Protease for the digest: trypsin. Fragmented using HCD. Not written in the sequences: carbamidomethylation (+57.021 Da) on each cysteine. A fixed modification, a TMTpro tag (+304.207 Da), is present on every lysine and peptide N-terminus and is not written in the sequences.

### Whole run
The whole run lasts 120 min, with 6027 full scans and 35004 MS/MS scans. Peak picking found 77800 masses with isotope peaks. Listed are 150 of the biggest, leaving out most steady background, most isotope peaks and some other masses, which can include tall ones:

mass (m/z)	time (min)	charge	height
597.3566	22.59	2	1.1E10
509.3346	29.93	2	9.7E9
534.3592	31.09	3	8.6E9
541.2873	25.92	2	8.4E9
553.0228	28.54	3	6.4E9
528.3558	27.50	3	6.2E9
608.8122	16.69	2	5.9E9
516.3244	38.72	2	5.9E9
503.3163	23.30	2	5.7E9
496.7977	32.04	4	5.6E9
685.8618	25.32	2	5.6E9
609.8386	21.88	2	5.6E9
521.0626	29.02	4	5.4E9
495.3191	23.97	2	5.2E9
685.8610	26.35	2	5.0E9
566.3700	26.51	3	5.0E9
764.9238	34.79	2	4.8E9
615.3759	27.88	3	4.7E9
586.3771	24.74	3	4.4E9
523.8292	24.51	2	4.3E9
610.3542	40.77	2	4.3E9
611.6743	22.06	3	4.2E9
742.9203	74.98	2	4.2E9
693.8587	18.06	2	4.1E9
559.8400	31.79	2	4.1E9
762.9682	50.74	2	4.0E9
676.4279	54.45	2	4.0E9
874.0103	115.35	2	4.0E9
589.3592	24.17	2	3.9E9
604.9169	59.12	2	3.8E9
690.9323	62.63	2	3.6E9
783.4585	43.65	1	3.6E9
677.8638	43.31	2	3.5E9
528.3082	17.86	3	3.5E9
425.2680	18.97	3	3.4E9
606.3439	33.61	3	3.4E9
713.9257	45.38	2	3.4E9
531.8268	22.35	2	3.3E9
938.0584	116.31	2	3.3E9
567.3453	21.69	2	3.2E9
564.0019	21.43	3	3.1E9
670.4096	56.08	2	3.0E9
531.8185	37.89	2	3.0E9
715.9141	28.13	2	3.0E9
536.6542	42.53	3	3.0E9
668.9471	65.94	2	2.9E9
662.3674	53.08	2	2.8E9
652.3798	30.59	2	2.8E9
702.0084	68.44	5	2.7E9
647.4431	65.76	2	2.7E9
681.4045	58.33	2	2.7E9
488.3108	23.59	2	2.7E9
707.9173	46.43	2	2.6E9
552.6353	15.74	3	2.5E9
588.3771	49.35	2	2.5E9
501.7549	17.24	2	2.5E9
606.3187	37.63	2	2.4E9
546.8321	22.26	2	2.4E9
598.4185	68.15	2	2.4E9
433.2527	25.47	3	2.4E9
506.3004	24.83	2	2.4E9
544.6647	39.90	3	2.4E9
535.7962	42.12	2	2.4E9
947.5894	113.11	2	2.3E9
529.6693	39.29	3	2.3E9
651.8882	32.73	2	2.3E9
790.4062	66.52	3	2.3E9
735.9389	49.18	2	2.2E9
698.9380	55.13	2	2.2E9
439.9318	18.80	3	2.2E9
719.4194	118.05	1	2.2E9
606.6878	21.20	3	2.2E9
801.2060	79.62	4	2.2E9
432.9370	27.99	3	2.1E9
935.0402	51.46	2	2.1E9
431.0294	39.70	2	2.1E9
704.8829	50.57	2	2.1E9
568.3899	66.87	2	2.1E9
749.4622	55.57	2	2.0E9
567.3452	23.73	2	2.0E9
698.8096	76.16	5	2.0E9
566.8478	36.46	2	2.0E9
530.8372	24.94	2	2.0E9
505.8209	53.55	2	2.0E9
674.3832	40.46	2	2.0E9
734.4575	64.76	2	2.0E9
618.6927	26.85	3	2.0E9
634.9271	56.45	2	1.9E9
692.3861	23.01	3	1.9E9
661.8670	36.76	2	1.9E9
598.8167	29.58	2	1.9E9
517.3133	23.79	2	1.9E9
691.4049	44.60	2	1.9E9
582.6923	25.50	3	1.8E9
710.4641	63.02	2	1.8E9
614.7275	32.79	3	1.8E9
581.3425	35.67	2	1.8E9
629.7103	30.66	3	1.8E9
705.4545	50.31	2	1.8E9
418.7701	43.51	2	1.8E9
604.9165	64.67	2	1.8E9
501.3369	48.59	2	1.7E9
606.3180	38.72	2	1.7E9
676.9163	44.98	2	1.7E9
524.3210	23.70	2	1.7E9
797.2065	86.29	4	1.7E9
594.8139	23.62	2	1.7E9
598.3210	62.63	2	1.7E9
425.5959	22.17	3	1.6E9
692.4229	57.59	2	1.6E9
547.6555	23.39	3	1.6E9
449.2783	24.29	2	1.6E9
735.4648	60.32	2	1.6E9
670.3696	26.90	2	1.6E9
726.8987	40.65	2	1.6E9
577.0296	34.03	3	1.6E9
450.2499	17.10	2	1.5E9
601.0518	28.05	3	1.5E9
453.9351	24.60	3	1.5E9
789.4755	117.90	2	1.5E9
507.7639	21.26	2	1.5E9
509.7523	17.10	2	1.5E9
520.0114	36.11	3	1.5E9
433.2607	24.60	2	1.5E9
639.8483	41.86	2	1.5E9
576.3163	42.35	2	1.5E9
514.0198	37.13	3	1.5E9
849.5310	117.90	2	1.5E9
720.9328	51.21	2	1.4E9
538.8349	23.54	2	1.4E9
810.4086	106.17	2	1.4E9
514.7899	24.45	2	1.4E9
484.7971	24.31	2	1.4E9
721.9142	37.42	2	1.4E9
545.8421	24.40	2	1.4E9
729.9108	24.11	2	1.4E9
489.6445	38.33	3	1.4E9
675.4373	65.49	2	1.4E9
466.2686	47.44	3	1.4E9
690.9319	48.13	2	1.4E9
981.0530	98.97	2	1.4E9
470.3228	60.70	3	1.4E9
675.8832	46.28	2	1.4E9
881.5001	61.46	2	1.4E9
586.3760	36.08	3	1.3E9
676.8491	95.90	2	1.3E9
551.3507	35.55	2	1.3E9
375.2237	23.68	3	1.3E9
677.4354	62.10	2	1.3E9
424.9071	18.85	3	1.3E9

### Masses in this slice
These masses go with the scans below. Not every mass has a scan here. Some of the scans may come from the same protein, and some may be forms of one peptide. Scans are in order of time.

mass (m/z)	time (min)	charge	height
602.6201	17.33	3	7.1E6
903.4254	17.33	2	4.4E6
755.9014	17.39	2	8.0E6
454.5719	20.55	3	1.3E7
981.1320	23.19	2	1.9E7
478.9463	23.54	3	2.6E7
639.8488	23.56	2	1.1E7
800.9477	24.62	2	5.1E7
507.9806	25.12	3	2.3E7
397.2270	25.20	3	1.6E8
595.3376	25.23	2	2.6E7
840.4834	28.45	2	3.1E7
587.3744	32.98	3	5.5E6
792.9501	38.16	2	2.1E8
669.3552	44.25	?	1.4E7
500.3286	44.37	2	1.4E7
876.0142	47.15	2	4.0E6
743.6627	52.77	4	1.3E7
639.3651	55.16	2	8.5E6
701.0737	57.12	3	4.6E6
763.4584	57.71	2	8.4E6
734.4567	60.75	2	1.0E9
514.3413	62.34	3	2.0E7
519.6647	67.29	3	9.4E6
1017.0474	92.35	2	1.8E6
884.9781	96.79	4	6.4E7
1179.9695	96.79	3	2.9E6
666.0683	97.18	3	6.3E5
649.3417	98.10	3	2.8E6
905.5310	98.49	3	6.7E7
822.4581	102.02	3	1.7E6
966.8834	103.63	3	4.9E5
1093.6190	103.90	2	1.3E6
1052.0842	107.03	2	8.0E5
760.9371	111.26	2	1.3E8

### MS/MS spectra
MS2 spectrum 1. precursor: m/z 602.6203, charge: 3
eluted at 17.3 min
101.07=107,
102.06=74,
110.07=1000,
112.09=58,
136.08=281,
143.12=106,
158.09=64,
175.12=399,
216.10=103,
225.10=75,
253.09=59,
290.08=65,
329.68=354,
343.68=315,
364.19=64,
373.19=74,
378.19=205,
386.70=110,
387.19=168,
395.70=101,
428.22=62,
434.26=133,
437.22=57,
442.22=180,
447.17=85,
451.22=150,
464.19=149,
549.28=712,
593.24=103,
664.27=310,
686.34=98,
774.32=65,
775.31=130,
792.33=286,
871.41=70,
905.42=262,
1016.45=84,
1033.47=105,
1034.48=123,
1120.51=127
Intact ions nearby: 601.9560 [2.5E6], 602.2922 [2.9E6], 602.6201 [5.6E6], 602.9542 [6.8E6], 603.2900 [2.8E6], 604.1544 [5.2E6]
Possible identities:
#1 EDHSQLQAECER - 99%
Fragment ions: 175.12: y1 | 464.19: y3 | 593.24: y4 | 664.27: y5 | 792.33: y6 | 905.42: y7 | 1033.47: y8 | 1120.51: y9 | 434.26: b1 | 549.28: b2 | 686.34: b3 | 343.68: b3(2+) | 387.19: b4(2+) | 451.22: b5(2+) | 158.09: y1-17 | 447.17: y3-17 | 774.32: y6-18 | 775.31: y6-17 | 1016.45: y8-17 | 378.19: b4-18(2+) | 442.22: b5-18(2+) | 216.10: internal SQ | 225.10: internal HS | 253.09: internal DH | 290.08: internal EC | 101.07: Q immonium | 102.06: E immonium | 110.07: H immonium | 112.09: R-17 immonium | 1034.48: y8 isotope

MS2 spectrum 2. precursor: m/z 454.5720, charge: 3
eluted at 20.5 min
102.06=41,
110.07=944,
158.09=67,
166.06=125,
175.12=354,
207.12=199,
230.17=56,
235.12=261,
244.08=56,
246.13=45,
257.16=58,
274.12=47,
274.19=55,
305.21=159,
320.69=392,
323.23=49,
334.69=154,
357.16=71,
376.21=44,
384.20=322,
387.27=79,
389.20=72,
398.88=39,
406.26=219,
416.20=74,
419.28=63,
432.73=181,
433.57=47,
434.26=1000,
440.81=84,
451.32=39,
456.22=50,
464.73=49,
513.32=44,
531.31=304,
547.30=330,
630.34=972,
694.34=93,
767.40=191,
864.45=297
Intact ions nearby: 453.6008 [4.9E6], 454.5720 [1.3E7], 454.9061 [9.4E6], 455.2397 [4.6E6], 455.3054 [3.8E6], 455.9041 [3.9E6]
Possible identities:
#1 EPHM(ox)CLVR - 99%
Fragment ions: 175.12: y1 | 274.19: y2 | 387.27: y3 | 547.30: y4 | 694.34: y5 | 416.20: y6(2+) | 464.73: y7(2+) | 434.26: b1 | 531.31: b2 | 334.69: b3(2+) | 158.09: y1-17 | 257.16: y2-17 | 630.34: y5-64 | 767.40: y6-64 | 384.20: y6-64(2+) | 864.45: y7-64 | 432.73: y7-64(2+) | 406.26: a1 | 207.12: internal PH-28 | 235.12: internal PH | 246.13: internal CL-28 | 274.12: internal CL | 102.06: E immonium | 110.07: H immonium | 305.21: cleaved tag

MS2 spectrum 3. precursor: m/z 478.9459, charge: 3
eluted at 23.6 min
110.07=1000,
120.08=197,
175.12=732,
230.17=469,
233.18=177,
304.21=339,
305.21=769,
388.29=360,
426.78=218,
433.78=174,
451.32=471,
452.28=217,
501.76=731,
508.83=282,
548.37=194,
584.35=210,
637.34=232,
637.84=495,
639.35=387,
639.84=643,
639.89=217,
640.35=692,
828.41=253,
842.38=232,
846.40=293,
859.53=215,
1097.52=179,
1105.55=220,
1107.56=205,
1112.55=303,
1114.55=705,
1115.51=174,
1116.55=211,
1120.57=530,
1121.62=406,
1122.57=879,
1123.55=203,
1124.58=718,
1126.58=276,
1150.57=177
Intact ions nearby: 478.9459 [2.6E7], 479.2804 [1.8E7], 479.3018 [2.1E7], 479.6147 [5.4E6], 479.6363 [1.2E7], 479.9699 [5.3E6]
Possible identities:
#1 FSSSDRK - 45%
Fragment ions: 451.32: y1 | 304.21: y2(2+) | 452.28: b1 | 828.41: b5 | 120.08: F immonium | 305.21: cleaved tag

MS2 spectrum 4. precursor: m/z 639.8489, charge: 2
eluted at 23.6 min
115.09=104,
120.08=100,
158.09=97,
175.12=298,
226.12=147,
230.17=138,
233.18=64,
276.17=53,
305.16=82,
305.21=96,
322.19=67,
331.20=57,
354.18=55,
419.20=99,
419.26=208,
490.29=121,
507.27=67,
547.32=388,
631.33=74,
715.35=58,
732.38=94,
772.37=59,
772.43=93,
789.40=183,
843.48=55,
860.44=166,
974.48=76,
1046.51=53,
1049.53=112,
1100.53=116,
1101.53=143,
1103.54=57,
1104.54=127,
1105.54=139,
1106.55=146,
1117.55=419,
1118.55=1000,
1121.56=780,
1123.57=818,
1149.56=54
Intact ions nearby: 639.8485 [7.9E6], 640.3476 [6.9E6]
Possible identities:
#1 NAGPQANFR - 99%
Fragment ions: 175.12: y1 | 322.19: y2 | 507.27: y4 | 732.38: y6 | 789.40: y7 | 860.44: y8 | 419.26: b1 | 490.29: b2 | 547.32: b3 | 772.43: b5 | 158.09: y1-17 | 305.16: y2-17 | 419.20: y3-17 | 715.35: y6-17 | 772.37: y7-17 | 631.33: precursor-17(2+) | 226.12: internal AGP | 354.18: internal AGPQ | 120.08: F immonium | 305.21: cleaved tag

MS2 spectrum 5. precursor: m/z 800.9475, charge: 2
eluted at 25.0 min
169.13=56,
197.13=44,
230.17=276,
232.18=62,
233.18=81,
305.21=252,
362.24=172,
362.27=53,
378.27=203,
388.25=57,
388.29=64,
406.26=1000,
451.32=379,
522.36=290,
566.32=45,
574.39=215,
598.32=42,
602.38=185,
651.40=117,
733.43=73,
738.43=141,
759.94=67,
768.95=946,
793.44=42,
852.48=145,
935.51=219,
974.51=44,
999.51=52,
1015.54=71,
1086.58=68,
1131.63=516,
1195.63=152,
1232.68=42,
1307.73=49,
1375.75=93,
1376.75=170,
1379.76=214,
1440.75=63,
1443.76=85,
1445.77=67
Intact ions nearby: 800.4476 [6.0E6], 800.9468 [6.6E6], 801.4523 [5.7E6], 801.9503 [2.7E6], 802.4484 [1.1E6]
Possible identities:
#1 TPVM(ox)NSEAK - 99%
Fragment ions: 451.32: y1 | 522.36: y2 | 651.40: y3 | 738.43: y4 | 852.48: y5 | 999.51: y6 | 1195.63: y8 | 598.32: y8(2+) | 406.26: b1 | 602.38: b3 | 935.51: y6-64 | 1131.63: y8-64 | 566.32: y8-64(2+) | 1015.54: b7-64 | 1086.58: b8-64 | 378.27: a1 | 574.39: a3 | 768.95: precursor-64(2+) | 169.13: internal PV-28 | 197.13: internal PV | 305.21: cleaved tag

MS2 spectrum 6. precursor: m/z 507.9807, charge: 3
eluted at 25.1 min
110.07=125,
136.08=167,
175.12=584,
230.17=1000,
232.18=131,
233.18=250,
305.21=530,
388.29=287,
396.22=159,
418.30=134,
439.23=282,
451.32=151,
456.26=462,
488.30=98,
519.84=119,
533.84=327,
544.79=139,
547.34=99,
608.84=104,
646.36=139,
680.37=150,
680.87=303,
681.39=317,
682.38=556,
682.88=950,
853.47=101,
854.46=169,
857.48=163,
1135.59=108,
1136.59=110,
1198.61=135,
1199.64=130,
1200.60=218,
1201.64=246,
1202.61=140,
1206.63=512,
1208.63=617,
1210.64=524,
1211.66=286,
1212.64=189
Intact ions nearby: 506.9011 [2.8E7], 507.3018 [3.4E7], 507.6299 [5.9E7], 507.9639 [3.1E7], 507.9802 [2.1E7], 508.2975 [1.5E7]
Possible identities:
#1 LESKPPSR - 98%
Fragment ions: 175.12: y1 | 456.26: y4 | 488.30: y6(2+) | 418.30: b1 | 547.34: b2 | 533.84: b4(2+) | 439.23: y4-17 | 305.21: cleaved tag

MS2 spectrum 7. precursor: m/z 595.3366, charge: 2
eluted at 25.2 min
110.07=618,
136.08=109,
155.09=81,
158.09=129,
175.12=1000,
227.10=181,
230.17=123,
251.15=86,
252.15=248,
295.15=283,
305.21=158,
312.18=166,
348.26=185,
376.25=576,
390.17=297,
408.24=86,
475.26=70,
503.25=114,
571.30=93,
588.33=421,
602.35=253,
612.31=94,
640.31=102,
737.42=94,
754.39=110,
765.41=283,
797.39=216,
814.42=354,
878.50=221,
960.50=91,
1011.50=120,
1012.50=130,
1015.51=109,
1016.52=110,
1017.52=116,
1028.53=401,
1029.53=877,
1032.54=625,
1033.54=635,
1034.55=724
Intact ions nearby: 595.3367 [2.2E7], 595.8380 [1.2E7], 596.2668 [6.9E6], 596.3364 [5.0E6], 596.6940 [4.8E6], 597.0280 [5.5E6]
Possible identities:
#1 APEYLHR - 99%
Fragment ions: 175.12: y1 | 312.18: y2 | 588.33: y4 | 814.42: y6 | 376.25: b1 | 602.35: b3 | 765.41: b4 | 878.50: b5 | 158.09: y1-17 | 295.15: y2-17 | 408.24: y3-17 | 571.30: y4-17 | 797.39: y6-17 | 348.26: a1 | 737.42: a4 | 227.10: internal PE | 251.15: internal LH | 390.17: internal PEY | 503.25: internal PEYL | 640.31: internal PEYLH | 110.07: H immonium | 136.08: Y immonium | 305.21: cleaved tag

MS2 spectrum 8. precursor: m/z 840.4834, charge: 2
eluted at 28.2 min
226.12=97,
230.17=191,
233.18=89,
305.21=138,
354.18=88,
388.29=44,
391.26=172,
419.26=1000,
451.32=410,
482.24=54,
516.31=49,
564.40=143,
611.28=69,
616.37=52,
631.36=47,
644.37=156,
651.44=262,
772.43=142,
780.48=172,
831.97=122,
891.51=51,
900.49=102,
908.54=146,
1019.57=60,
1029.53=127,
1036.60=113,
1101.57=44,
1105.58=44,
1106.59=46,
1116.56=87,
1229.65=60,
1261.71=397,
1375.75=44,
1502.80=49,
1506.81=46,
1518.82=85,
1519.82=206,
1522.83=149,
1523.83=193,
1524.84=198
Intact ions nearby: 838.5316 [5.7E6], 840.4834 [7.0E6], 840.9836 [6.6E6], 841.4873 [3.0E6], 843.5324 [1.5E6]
Possible identities:
#1 NPQQQESLK - 99%
Fragment ions: 451.32: y1 | 564.40: y2 | 651.44: y3 | 780.48: y4 | 908.54: y5 | 1036.60: y6 | 1261.71: y8 | 631.36: y8(2+) | 419.26: b1 | 516.31: b2 | 644.37: b3 | 772.43: b4 | 900.49: b5 | 1029.53: b6 | 1116.56: b7 | 1229.65: b8 | 891.51: y5-17 | 1019.57: y6-17 | 391.26: a1 | 616.37: a3 | 831.97: precursor-17(2+) | 226.12: internal PQ | 354.18: internal PQQ | 482.24: internal PQQQ | 611.28: internal PQQQE | 305.21: cleaved tag

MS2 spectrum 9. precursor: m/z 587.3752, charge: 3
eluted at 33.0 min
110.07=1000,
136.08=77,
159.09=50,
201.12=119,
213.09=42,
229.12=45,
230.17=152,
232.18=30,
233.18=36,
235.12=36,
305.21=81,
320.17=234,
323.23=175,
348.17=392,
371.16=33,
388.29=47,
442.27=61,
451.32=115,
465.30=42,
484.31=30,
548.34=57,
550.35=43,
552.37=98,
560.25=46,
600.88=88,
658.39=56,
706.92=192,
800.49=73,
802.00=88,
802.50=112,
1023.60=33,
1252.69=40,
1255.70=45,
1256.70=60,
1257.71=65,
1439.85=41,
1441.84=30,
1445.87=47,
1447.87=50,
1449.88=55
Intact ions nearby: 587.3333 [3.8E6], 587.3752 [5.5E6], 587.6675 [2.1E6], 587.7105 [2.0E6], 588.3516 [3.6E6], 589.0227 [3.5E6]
Possible identities:
#1 KTEQITK - 90%
Fragment ions: 451.32: y1 | 552.37: y2 | 1023.60: y6 | 484.31: b3(2+) | 548.34: b4(2+) | 305.21: cleaved tag

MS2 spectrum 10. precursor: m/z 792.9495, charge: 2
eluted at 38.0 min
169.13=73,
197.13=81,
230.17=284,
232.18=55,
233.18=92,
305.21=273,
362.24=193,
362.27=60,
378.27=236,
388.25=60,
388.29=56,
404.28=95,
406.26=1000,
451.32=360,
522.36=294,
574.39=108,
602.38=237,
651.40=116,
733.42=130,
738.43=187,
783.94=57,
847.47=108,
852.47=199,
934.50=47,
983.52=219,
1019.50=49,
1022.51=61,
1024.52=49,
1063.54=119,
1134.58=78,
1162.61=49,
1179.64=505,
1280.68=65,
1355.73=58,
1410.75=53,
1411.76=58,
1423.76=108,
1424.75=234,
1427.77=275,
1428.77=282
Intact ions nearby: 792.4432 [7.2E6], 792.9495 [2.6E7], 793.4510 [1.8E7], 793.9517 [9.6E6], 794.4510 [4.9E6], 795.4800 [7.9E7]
Compared with scan 5, the neutral mass is about 16.00 Da lighter. The peaks in common include scan 5's b1, b3, y1, y2, y3, y4 and y5. Moved by the same mass: that scan's y6 to 983.52, y8 to 1179.64.
Possible identities:
#1 TPVMNSEAK - 99%
Fragment ions: 451.32: y1 | 522.36: y2 | 651.40: y3 | 738.43: y4 | 852.47: y5 | 983.52: y6 | 1179.64: y8 | 406.26: b1 | 602.38: b3 | 733.42: b4 | 847.47: b5 | 934.50: b6 | 1063.54: b7 | 1134.58: b8 | 1162.61: y8-17 | 378.27: a1 | 574.39: a3 | 783.94: precursor-18(2+) | 169.13: internal PV-28 | 197.13: internal PV | 305.21: cleaved tag

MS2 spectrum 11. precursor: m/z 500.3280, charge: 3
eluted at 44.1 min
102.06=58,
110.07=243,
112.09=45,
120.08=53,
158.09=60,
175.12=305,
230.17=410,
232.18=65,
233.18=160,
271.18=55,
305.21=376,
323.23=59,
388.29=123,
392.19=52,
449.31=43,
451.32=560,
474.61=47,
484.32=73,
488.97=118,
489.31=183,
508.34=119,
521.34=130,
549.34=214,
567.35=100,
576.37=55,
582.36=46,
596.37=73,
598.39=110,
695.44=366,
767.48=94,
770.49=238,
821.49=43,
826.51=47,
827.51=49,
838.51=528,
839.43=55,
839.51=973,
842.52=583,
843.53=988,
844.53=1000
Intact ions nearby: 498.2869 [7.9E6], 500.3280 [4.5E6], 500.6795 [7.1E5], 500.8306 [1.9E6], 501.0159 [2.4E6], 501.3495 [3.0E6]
Possible identities: no confident match

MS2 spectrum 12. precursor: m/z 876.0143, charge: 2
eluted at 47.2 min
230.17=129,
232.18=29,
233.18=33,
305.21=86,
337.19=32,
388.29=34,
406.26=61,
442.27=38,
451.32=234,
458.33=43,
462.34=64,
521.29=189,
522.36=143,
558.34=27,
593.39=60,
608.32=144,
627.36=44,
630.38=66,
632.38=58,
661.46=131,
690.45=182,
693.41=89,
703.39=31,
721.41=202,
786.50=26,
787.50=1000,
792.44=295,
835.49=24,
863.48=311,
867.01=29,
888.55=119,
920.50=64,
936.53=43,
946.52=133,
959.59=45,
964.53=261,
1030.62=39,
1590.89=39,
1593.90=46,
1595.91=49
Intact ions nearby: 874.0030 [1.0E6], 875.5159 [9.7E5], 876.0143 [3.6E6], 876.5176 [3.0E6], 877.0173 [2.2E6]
Possible identities:
#1 TDSLAATPPAAK - 99%
Fragment ions: 451.32: y1 | 522.36: y2 | 593.39: y3 | 690.45: y4 | 787.50: y5 | 888.55: y6 | 959.59: y7 | 1030.62: y8 | 406.26: b1 | 521.29: b2 | 608.32: b3 | 721.41: b4 | 792.44: b5 | 863.48: b6 | 964.53: b7 | 703.39: b4-18 | 946.52: b7-18 | 693.41: a4 | 835.49: a6 | 936.53: a7 | 867.01: precursor-18(2+) | 337.19: internal PPAA | 305.21: cleaved tag

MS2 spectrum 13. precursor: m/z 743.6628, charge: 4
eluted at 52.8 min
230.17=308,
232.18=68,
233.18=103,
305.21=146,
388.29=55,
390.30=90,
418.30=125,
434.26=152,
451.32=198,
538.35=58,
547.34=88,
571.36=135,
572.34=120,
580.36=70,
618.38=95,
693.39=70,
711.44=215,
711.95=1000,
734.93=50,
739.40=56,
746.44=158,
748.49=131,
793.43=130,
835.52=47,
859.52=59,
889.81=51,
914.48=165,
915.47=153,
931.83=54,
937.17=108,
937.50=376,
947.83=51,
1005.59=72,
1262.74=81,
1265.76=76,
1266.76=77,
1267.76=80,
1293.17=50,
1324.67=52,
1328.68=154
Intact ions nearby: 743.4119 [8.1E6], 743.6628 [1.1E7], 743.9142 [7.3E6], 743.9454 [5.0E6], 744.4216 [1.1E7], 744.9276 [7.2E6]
Possible identities:
#1 ELAQIAGRPTEDEDEKEK at M+1 - 99%
Fragment ions: 451.32: y1 | 580.36: y2 | 571.36: y4(2+) | 693.39: y6(2+) | 914.48: y10(2+) | 434.26: b1 | 547.34: b2 | 618.38: b3 | 746.44: b4 | 859.52: b5 | 572.34: b8(2+) | 793.43: b12(2+) | 915.47: b14(2+) | 305.21: cleaved tag

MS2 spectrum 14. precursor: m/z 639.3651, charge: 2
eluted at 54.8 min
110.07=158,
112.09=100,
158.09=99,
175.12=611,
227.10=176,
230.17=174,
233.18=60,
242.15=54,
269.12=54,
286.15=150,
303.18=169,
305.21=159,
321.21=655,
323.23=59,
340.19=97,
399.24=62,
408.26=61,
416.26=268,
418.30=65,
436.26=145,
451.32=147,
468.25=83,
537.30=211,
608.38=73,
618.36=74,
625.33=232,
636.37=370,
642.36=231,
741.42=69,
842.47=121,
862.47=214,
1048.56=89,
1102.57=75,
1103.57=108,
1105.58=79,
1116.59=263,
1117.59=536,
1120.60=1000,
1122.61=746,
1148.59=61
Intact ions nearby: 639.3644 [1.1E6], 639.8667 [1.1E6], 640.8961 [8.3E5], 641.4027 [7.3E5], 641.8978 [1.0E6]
Possible identities:
#1 MTVPEIQR - 99%
Fragment ions: 175.12: y1 | 303.18: y2 | 416.26: y3 | 642.36: y5 | 741.42: y6 | 842.47: y7 | 436.26: b1 | 537.30: b2 | 636.37: b3 | 862.47: b5 | 158.09: y1-17 | 286.15: y2-17 | 399.24: y3-17 | 625.33: y5-17 | 618.36: b3-18 | 408.26: a1 | 608.38: a3 | 340.19: internal PEI | 468.25: internal PEIQ | 112.09: R-17 immonium | 305.21: cleaved tag

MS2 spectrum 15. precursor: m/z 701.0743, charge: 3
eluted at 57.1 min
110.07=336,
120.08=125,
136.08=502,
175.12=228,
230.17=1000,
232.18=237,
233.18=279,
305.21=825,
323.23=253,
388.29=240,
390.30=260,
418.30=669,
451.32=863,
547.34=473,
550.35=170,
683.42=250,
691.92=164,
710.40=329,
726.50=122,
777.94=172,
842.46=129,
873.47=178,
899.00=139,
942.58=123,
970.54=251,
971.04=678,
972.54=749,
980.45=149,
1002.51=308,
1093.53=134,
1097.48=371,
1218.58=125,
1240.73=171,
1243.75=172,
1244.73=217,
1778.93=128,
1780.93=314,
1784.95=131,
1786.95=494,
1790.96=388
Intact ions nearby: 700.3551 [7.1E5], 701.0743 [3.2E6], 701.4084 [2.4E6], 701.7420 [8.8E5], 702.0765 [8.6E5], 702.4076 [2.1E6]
Possible identities:
#1 LEYYESEKK - 99%
Fragment ions: 451.32: y1 | 550.35: y4(2+) | 777.94: y7(2+) | 842.46: y8(2+) | 418.30: b1 | 547.34: b2 | 710.40: b3 | 873.47: b4 | 1002.51: b5 | 1218.58: b7 | 390.30: a1 | 136.08: Y immonium | 305.21: cleaved tag

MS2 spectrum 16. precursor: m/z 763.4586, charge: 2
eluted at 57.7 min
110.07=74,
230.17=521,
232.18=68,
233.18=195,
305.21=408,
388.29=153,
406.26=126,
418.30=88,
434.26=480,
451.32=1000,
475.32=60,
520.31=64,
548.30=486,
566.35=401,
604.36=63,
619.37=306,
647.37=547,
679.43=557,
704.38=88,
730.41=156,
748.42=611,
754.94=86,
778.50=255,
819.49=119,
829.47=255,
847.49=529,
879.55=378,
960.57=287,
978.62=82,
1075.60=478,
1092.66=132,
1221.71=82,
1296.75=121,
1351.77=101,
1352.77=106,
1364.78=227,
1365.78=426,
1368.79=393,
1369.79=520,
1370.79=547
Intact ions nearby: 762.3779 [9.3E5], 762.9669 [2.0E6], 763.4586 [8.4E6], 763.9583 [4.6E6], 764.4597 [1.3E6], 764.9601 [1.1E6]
Possible identities:
#1 ENVTVLDK - 99%
Fragment ions: 451.32: y1 | 566.35: y2 | 679.43: y3 | 778.50: y4 | 879.55: y5 | 978.62: y6 | 1092.66: y7 | 434.26: b1 | 548.30: b2 | 647.37: b3 | 748.42: b4 | 847.49: b5 | 960.57: b6 | 1075.60: b7 | 730.41: b4-18 | 829.47: b5-18 | 406.26: a1 | 520.31: a2 | 619.37: a3 | 819.49: a5 | 754.94: precursor-17(2+) | 305.21: cleaved tag

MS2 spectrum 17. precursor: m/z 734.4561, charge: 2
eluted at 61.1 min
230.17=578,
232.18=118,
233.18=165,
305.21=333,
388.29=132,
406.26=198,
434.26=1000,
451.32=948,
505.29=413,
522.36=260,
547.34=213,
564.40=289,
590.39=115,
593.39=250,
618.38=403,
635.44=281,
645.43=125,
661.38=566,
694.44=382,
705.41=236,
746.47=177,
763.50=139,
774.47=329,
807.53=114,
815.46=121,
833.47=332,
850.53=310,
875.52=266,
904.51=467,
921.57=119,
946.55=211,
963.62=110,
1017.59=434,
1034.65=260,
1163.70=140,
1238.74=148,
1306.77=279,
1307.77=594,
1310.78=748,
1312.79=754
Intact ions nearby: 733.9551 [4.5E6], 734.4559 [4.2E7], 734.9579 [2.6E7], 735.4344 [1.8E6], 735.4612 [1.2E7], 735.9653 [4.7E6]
Possible identities:
#1 EALSQALK - 99%
Fragment ions: 451.32: y1 | 564.40: y2 | 635.44: y3 | 763.50: y4 | 850.53: y5 | 963.62: y6 | 1034.65: y7 | 434.26: b1 | 505.29: b2 | 618.38: b3 | 705.41: b4 | 833.47: b5 | 904.51: b6 | 1017.59: b7 | 746.47: y4-17 | 815.46: b5-18 | 406.26: a1 | 590.39: a3 | 305.21: cleaved tag
Probable co-eluting peptide: ELNITAAK [z=2] - 522.36: y2 | 547.34: b2 | 593.39: y3 | 661.38: b3 | 694.44: y4 | 774.47: b4 | 807.53: y5 | 875.52: b5 | 921.57: y6 | 946.55: b6

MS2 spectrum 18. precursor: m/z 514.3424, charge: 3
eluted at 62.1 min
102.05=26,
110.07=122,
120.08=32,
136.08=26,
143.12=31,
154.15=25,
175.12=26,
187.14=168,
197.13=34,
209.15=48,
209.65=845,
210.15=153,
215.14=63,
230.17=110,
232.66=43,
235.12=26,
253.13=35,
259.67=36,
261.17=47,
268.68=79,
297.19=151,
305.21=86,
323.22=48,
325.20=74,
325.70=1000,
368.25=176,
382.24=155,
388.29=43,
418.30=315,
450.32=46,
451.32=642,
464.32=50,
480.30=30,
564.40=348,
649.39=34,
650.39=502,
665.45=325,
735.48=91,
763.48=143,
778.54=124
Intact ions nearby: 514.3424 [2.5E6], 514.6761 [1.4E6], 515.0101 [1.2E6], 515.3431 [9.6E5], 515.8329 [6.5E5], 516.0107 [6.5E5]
Possible identities: no reliable match

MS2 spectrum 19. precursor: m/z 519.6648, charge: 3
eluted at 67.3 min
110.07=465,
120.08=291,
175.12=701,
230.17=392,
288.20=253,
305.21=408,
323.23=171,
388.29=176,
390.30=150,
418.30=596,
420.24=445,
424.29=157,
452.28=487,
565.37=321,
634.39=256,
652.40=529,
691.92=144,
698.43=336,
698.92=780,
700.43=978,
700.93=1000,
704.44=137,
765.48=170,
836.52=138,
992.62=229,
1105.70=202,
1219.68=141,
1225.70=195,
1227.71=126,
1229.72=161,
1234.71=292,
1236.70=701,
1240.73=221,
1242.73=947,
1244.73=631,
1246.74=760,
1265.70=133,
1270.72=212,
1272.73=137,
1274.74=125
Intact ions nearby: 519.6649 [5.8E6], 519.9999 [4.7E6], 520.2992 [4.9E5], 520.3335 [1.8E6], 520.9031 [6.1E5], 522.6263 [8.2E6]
Possible identities:
#1 FLSLANKR - 99%
Fragment ions: 175.12: y1 | 992.62: y6 | 1105.70: y7 | 452.28: b1 | 565.37: b2 | 652.40: b3 | 765.48: b4 | 836.52: b5 | 704.44: y3-17 | 634.39: b3-18 | 424.29: a1 | 120.08: F immonium | 305.21: cleaved tag

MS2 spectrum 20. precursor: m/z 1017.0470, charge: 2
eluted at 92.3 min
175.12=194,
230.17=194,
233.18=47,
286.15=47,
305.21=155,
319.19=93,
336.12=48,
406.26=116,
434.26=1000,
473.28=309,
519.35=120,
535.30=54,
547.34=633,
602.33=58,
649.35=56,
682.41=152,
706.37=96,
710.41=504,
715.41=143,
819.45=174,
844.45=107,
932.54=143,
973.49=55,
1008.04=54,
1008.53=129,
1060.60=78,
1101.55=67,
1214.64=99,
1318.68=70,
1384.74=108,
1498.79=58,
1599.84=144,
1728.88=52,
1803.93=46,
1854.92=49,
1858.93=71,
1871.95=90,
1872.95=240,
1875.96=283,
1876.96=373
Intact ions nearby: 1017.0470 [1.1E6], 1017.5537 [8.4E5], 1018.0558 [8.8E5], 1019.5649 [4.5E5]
Possible identities:
#1 ETNGLLQEELEGLQR - 99%
Fragment ions: 175.12: y1 | 473.28: y4 | 602.33: y5 | 715.41: y6 | 844.45: y7 | 973.49: y8 | 1101.55: y9 | 1214.64: y10 | 1384.74: y12 | 1498.79: y13 | 1599.84: y14 | 434.26: b1 | 535.30: b2 | 649.35: b3 | 706.37: b4 | 819.45: b5 | 932.54: b6 | 1060.60: b7 | 1318.68: b9 | 286.15: y2-17 | 406.26: a1 | 1008.04: precursor-18(2+) | 1008.53: precursor-17(2+) | 305.21: cleaved tag

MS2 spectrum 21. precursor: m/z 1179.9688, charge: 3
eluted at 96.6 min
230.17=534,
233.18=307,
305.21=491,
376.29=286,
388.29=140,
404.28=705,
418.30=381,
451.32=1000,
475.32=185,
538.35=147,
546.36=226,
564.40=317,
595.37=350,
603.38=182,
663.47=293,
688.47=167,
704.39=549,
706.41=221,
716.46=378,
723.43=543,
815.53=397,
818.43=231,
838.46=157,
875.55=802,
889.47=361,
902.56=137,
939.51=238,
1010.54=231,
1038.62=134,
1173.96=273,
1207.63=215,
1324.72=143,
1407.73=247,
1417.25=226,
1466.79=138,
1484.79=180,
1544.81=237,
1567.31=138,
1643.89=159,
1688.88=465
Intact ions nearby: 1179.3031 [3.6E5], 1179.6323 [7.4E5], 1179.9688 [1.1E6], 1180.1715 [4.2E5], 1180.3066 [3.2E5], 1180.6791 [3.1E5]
Possible identities:
#1 VANDNAPEHALRPGFLSTFALATDQGSK at M+2 - 90%
Fragment ions: 451.32: y1 | 538.35: y2 | 595.37: y3 | 723.43: y4 | 838.46: y5 | 939.51: y6 | 1010.54: y7 | 404.28: b1 | 475.32: b2 | 704.39: b4 | 818.43: b5 | 889.47: b6 | 706.41: y4-17 | 1324.72: y10-17 | 376.29: a1 | 305.21: cleaved tag

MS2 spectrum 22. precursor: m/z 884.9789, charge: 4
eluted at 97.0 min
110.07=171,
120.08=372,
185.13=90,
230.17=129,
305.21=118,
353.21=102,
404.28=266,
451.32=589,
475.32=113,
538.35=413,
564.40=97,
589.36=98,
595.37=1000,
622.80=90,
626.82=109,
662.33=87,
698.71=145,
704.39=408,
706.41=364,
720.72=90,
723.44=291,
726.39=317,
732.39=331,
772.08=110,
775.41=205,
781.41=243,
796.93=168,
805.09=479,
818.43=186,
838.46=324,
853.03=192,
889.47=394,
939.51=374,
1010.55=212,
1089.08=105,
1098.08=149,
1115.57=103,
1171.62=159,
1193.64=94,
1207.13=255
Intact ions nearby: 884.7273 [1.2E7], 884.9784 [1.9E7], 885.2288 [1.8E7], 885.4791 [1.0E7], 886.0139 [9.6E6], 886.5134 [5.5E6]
Possible identities:
#1 VANDNAPEHALRPGFLSTFALATDQGSK at M+1 - 99%
Fragment ions: 451.32: y1 | 538.35: y2 | 595.37: y3 | 723.44: y4 | 838.46: y5 | 939.51: y6 | 1010.55: y7 | 404.28: b1 | 475.32: b2 | 589.36: b3 | 704.39: b4 | 818.43: b5 | 889.47: b6 | 1115.57: b8 | 626.82: b9(2+) | 662.33: b10(2+) | 796.93: b12(2+) | 698.71: b17(3+) | 1098.08: b18(2+) | 732.39: b18(3+) | 1171.62: b19(2+) | 781.41: b19(3+) | 1207.13: b20(2+) | 805.09: b20(3+) | 706.41: y4-17 | 353.21: y4-18(2+) | 1089.08: b18-18(2+) | 185.13: internal AL | 110.07: H immonium | 120.08: F immonium | 305.21: cleaved tag

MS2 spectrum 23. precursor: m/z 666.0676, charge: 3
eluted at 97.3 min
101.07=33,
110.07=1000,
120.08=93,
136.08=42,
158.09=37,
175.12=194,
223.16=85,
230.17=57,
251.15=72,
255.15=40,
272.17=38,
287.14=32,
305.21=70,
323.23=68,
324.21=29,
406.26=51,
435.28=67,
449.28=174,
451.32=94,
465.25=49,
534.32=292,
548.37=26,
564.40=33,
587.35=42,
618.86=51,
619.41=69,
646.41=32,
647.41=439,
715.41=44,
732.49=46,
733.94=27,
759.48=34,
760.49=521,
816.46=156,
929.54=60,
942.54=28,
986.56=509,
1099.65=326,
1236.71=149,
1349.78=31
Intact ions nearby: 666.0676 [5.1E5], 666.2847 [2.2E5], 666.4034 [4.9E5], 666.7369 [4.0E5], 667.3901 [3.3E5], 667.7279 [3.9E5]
Possible identities:
#1 TQLLHLGLTQGLIER - 99%
Fragment ions: 175.12: y1 | 587.35: y5 | 715.41: y6 | 816.46: y7 | 929.54: y8 | 986.56: y9 | 1099.65: y10 | 1236.71: y11 | 618.86: y11(2+) | 406.26: b1 | 534.32: b2 | 647.41: b3 | 760.49: b4 | 449.28: b5(2+) | 733.94: b11(2+) | 158.09: y1-17 | 287.14: y2-17 | 619.41: a3 | 732.49: a4 | 223.16: internal LH-28 | 251.15: internal LH | 101.07: Q immonium | 110.07: H immonium | 305.21: cleaved tag

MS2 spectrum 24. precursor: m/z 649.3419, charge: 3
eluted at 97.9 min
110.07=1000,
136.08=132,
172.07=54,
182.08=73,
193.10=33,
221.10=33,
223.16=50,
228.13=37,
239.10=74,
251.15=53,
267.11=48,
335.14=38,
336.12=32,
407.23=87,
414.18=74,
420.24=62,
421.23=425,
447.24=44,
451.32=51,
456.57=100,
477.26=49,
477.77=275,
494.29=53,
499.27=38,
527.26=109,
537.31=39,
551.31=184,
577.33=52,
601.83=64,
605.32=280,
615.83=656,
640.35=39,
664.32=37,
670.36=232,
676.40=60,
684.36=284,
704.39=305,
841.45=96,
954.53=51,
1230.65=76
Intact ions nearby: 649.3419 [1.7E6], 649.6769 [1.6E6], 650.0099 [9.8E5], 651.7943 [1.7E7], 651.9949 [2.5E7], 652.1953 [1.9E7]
Possible identities:
#1 DGQVHLFEHILNGY - 99%
Fragment ions: 182.08: y1 | 239.10: y2 | 420.24: b1 | 477.26: b2 | 605.32: b3 | 704.39: b4 | 841.45: b5 | 421.23: b5(2+) | 954.53: b6 | 477.77: b6(2+) | 551.31: b7(2+) | 1230.65: b8 | 615.83: b8(2+) | 684.36: b9(2+) | 335.14: y3-18 | 336.12: y3-17 | 577.33: a3 | 676.40: a4 | 172.07: internal NG | 223.16: internal HL-28 | 228.13: internal QV | 251.15: internal HL | 267.11: internal EH | 414.18: internal FEH | 527.26: internal HLFE | 110.07: H immonium | 136.08: Y immonium

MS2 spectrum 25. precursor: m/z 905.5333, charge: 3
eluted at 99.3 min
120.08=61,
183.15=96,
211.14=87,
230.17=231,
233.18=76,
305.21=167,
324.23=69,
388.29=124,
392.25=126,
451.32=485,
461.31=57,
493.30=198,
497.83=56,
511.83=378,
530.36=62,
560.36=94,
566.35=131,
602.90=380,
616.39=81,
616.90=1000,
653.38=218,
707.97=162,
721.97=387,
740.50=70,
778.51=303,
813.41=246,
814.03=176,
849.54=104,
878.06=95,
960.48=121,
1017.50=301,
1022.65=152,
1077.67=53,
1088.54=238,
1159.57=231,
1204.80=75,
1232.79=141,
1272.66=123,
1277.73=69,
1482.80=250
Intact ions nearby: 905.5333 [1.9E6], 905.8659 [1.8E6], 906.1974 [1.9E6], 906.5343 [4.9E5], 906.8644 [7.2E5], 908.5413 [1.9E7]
Possible identities:
#1 STPKPIPILAAGFCSDK - 99%
Fragment ions: 451.32: y1 | 566.35: y2 | 653.38: y3 | 813.41: y4 | 960.48: y5 | 1017.50: y6 | 1088.54: y7 | 1159.57: y8 | 1272.66: y9 | 1482.80: y11 | 392.25: b1 | 493.30: b2 | 1022.65: b4 | 511.83: b4(2+) | 560.36: b5(2+) | 1232.79: b6 | 616.90: b6(2+) | 721.97: b8(2+) | 778.51: b9(2+) | 814.03: b10(2+) | 849.54: b11(2+) | 878.06: b12(2+) | 1204.80: a6 | 183.15: internal PI-28 | 211.14: internal PI | 324.23: internal IPI | 530.36: internal PK | 740.50: internal PKPI | 120.08: F immonium | 305.21: cleaved tag

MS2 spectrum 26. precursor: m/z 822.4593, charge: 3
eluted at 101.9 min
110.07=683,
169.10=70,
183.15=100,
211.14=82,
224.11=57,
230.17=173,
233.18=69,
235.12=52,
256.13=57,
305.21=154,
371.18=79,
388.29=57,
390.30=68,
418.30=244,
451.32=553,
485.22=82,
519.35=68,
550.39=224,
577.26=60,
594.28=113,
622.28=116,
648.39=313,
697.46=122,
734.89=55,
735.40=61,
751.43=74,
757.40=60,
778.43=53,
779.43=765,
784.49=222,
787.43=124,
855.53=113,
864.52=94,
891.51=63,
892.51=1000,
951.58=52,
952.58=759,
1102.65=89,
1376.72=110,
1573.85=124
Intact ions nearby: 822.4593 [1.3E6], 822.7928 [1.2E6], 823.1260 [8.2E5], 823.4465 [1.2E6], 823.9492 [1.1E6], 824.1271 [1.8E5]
Possible identities:
#1 LTEMIPLCNHPASFVK - 99%
Fragment ions: 451.32: y1 | 550.39: y2 | 697.46: y3 | 784.49: y4 | 855.53: y5 | 952.58: y6 | 1573.85: y11 | 787.43: y11(2+) | 418.30: b1 | 519.35: b2 | 648.39: b3 | 779.43: b4 | 892.51: b5 | 1102.65: b7 | 1376.72: b9 | 757.40: b10(2+) | 778.43: y11-18(2+) | 390.30: a1 | 751.43: a4 | 864.52: a5 | 169.10: internal PA | 183.15: internal IP-28 | 211.14: internal IP | 235.12: internal HP | 256.13: internal PAS | 371.18: internal PLC | 485.22: internal PLCN | 622.28: internal PLCNH | 110.07: H immonium | 305.21: cleaved tag

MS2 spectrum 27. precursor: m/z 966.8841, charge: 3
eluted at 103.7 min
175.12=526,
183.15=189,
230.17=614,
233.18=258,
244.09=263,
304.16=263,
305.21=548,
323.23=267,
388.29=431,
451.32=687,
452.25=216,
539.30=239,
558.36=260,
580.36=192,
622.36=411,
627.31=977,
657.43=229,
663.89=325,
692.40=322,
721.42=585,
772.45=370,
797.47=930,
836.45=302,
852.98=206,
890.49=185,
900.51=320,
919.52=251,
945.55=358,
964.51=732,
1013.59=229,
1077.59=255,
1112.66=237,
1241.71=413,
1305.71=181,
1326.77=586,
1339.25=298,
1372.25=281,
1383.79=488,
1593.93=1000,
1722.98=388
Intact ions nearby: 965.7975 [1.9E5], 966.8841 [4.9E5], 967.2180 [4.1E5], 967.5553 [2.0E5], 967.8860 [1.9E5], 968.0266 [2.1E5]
Possible identities:
#1 M(ox)GLVDQLVEPLGPGLKPPEER - 99%
Fragment ions: 175.12: y1 | 304.16: y2 | 627.31: y5 | 1326.77: y9 | 663.89: y9(2+) | 1383.79: y10 | 692.40: y10(2+) | 1593.93: y12 | 797.47: y12(2+) | 1722.98: y13 | 452.25: b1 | 622.36: b3 | 721.42: b4 | 836.45: b5 | 964.51: b6 | 1077.59: b7 | 1305.71: b9 | 852.98: y13-18(2+) | 558.36: b3-64 | 657.43: b4-64 | 772.45: b5-64 | 900.51: b6-64 | 1013.59: b7-64 | 1112.66: b8-64 | 1241.71: b9-64 | 945.55: precursor-64(3+) | 244.09: internal DQ | 305.21: cleaved tag

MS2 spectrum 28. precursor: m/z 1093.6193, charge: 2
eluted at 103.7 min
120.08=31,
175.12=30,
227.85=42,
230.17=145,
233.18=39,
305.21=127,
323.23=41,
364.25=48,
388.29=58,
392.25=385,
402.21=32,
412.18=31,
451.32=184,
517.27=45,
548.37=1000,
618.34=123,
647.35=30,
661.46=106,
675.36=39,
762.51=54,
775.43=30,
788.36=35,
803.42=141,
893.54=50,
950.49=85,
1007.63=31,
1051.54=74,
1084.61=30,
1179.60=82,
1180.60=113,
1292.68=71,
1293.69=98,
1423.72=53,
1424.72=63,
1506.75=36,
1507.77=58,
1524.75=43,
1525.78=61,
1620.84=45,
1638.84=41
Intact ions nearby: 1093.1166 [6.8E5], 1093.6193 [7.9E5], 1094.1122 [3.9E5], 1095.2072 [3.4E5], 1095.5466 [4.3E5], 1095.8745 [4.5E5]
Possible identities:
#1 SPEGQFTQLMTLPK at M+1 - 99%
Fragment ions: 451.32: y1 | 548.37: y2 | 661.46: y3 | 762.51: y4 | 893.54: y5 | 392.25: b1 | 618.34: b3 | 675.36: b4 | 803.42: b5 | 950.49: b6 | 1051.54: b7 | 1179.60: b8 | 1292.68: b9 | 1423.72: b10 | 1524.75: b11 | 1506.75: b11-18 | 1620.84: b12-17 | 364.25: a1 | 775.43: a5 | 1084.61: precursor-17(2+) | 412.18: internal PEGQ | 120.08: F immonium | 305.21: cleaved tag | 1180.60: b8 isotope | 1293.69: b9 isotope | 1424.72: b10 isotope | 1507.77: b11-18 isotope

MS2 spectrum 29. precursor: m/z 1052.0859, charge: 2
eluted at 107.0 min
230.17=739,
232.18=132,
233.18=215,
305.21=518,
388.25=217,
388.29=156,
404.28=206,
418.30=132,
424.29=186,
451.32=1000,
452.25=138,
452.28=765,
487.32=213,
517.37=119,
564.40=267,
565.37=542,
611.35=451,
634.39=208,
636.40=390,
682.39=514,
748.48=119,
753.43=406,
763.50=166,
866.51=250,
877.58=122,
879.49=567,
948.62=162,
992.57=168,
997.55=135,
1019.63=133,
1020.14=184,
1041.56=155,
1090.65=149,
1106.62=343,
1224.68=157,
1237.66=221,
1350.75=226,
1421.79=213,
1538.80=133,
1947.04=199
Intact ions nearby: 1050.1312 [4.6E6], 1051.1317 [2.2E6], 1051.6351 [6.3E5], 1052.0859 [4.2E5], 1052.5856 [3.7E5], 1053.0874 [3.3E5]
Possible identities:
#1 FIAGADINMLAACK - 99%
Fragment ions: 451.32: y1 | 611.35: y2 | 682.39: y3 | 753.43: y4 | 866.51: y5 | 997.55: y6 | 1224.68: y8 | 1538.80: y12 | 452.28: b1 | 565.37: b2 | 636.40: b3 | 879.49: b6 | 992.57: b7 | 1106.62: b8 | 1237.66: b9 | 1350.75: b10 | 1421.79: b11 | 424.29: a1 | 305.21: cleaved tag

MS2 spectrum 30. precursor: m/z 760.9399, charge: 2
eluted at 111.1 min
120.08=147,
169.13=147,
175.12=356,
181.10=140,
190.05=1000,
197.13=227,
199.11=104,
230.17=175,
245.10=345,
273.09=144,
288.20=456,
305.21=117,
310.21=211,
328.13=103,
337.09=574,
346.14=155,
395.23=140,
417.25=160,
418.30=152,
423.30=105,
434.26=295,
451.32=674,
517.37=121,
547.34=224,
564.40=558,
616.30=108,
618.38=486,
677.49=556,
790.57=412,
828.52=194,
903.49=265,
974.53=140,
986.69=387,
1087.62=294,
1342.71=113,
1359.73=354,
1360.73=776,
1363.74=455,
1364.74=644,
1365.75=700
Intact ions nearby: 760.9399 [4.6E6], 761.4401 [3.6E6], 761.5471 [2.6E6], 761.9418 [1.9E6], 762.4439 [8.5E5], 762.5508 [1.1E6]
Possible identities:
#1 ELAPLFEELR - 99%
Fragment ions: 175.12: y1 | 288.20: y2 | 417.25: y3 | 903.49: y7 | 974.53: y8 | 1087.62: y9 | 434.26: b1 | 547.34: b2 | 618.38: b3 | 828.52: b5 | 616.30: internal PLFEE | 120.08: F immonium | 305.21: cleaved tag

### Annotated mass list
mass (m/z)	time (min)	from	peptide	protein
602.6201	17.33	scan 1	EDHSQLQAECER	MAD1L1
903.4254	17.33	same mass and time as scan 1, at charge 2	EDHSQLQAECER	MAD1L1
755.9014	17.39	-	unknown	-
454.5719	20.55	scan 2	EPHM(ox)CLVR	WDR43
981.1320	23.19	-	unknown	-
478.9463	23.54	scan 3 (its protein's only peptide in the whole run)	FSSSDRK (only a guess)	TCERG1, if the peptide is right (rests on one peptide)
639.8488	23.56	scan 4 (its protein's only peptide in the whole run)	NAGPQANFR	SHANK2 (rests on one peptide)
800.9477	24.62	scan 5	TPVM(ox)NSEAK	WDR43
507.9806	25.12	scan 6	LESKPPSR	DHX30
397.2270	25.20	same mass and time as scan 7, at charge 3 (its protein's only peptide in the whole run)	APEYLHR	G3BP2 (rests on one peptide)
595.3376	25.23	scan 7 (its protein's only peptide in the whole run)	APEYLHR	G3BP2 (rests on one peptide)
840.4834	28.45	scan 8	NPQQQESLK	BAG2
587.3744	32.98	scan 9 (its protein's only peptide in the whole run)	KTEQITK	GIT2 (rests on one peptide)
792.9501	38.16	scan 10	TPVMNSEAK	WDR43
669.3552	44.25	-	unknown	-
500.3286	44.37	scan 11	unknown	-
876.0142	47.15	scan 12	TDSLAATPPAAK	IRS2
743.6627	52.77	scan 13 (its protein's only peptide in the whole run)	ELAQIAGRPTEDEDEKEK at M+1	PPM1G (rests on one peptide)
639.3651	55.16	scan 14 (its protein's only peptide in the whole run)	MTVPEIQR	DHX33 (rests on one peptide)
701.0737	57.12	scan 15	LEYYESEKK	IRS2
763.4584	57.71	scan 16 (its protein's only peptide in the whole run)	ENVTVLDK	NCAPG2 (rests on one peptide)
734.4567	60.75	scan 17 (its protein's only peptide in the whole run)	EALSQALK	NRDE2 (rests on one peptide)
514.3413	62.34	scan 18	unknown	-
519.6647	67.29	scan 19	FLSLANKR	NOL7
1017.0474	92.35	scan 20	ETNGLLQEELEGLQR	MAD1L1
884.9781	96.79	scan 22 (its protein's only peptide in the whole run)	VANDNAPEHALRPGFLSTFALATDQGSK at M+1	LAMTOR3 (rests on one peptide)
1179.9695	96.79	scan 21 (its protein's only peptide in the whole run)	VANDNAPEHALRPGFLSTFALATDQGSK at M+2	LAMTOR3 (rests on one peptide)
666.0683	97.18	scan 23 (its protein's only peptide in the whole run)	TQLLHLGLTQGLIER	KLHDC10 (rests on one peptide)
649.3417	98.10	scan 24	DGQVHLFEHILNGY	WDR43
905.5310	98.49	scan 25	STPKPIPILAAGFCSDK	WDR43
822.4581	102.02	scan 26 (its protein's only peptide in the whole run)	LTEMIPLCNHPASFVK	FASTKD1 (rests on one peptide)
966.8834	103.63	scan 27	M(ox)GLVDQLVEPLGPGLKPPEER	HADHA
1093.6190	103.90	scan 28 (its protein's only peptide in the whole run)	SPEGQFTQLMTLPK at M+1	TAMM41 (rests on one peptide)
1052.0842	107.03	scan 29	FIAGADINMLAACK	HADHA
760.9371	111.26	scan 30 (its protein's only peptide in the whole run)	ELAPLFEELR	LAMTOR3 (rests on one peptide)

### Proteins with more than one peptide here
- Scans 1 and 20: 2 peptides of Mitotic spindle assembly checkpoint protein MAD1 (MAD1L1, Q9Y6D9). These scans cover residues 274-288 and 559-570 of its 718 residues.
- Scans 2, 5, 10, 24 and 25: 4 peptides of WD repeat-containing protein 43 (WDR43, Q15061). These scans cover residues 293-306, 328-344, 368-375 and 394-402 of its 677 residues.
- Scans 12 and 15: 2 peptides of Insulin receptor substrate 2 (IRS2, Q9Y4H2). These scans cover residues 73-81 and 344-355 of its 1338 residues.
- Scans 21, 22 and 30: 2 peptides of Ragulator complex protein LAMTOR3 (LAMTOR3, Q9UHA4). These scans cover residues 35-62 and 109-118 of its 124 residues.
- Scans 27 and 29: 2 peptides of Trifunctional enzyme subunit alpha, mitochondrial (HADHA, P40939). These scans cover residues 98-111 and 215-235 of its 763 residues.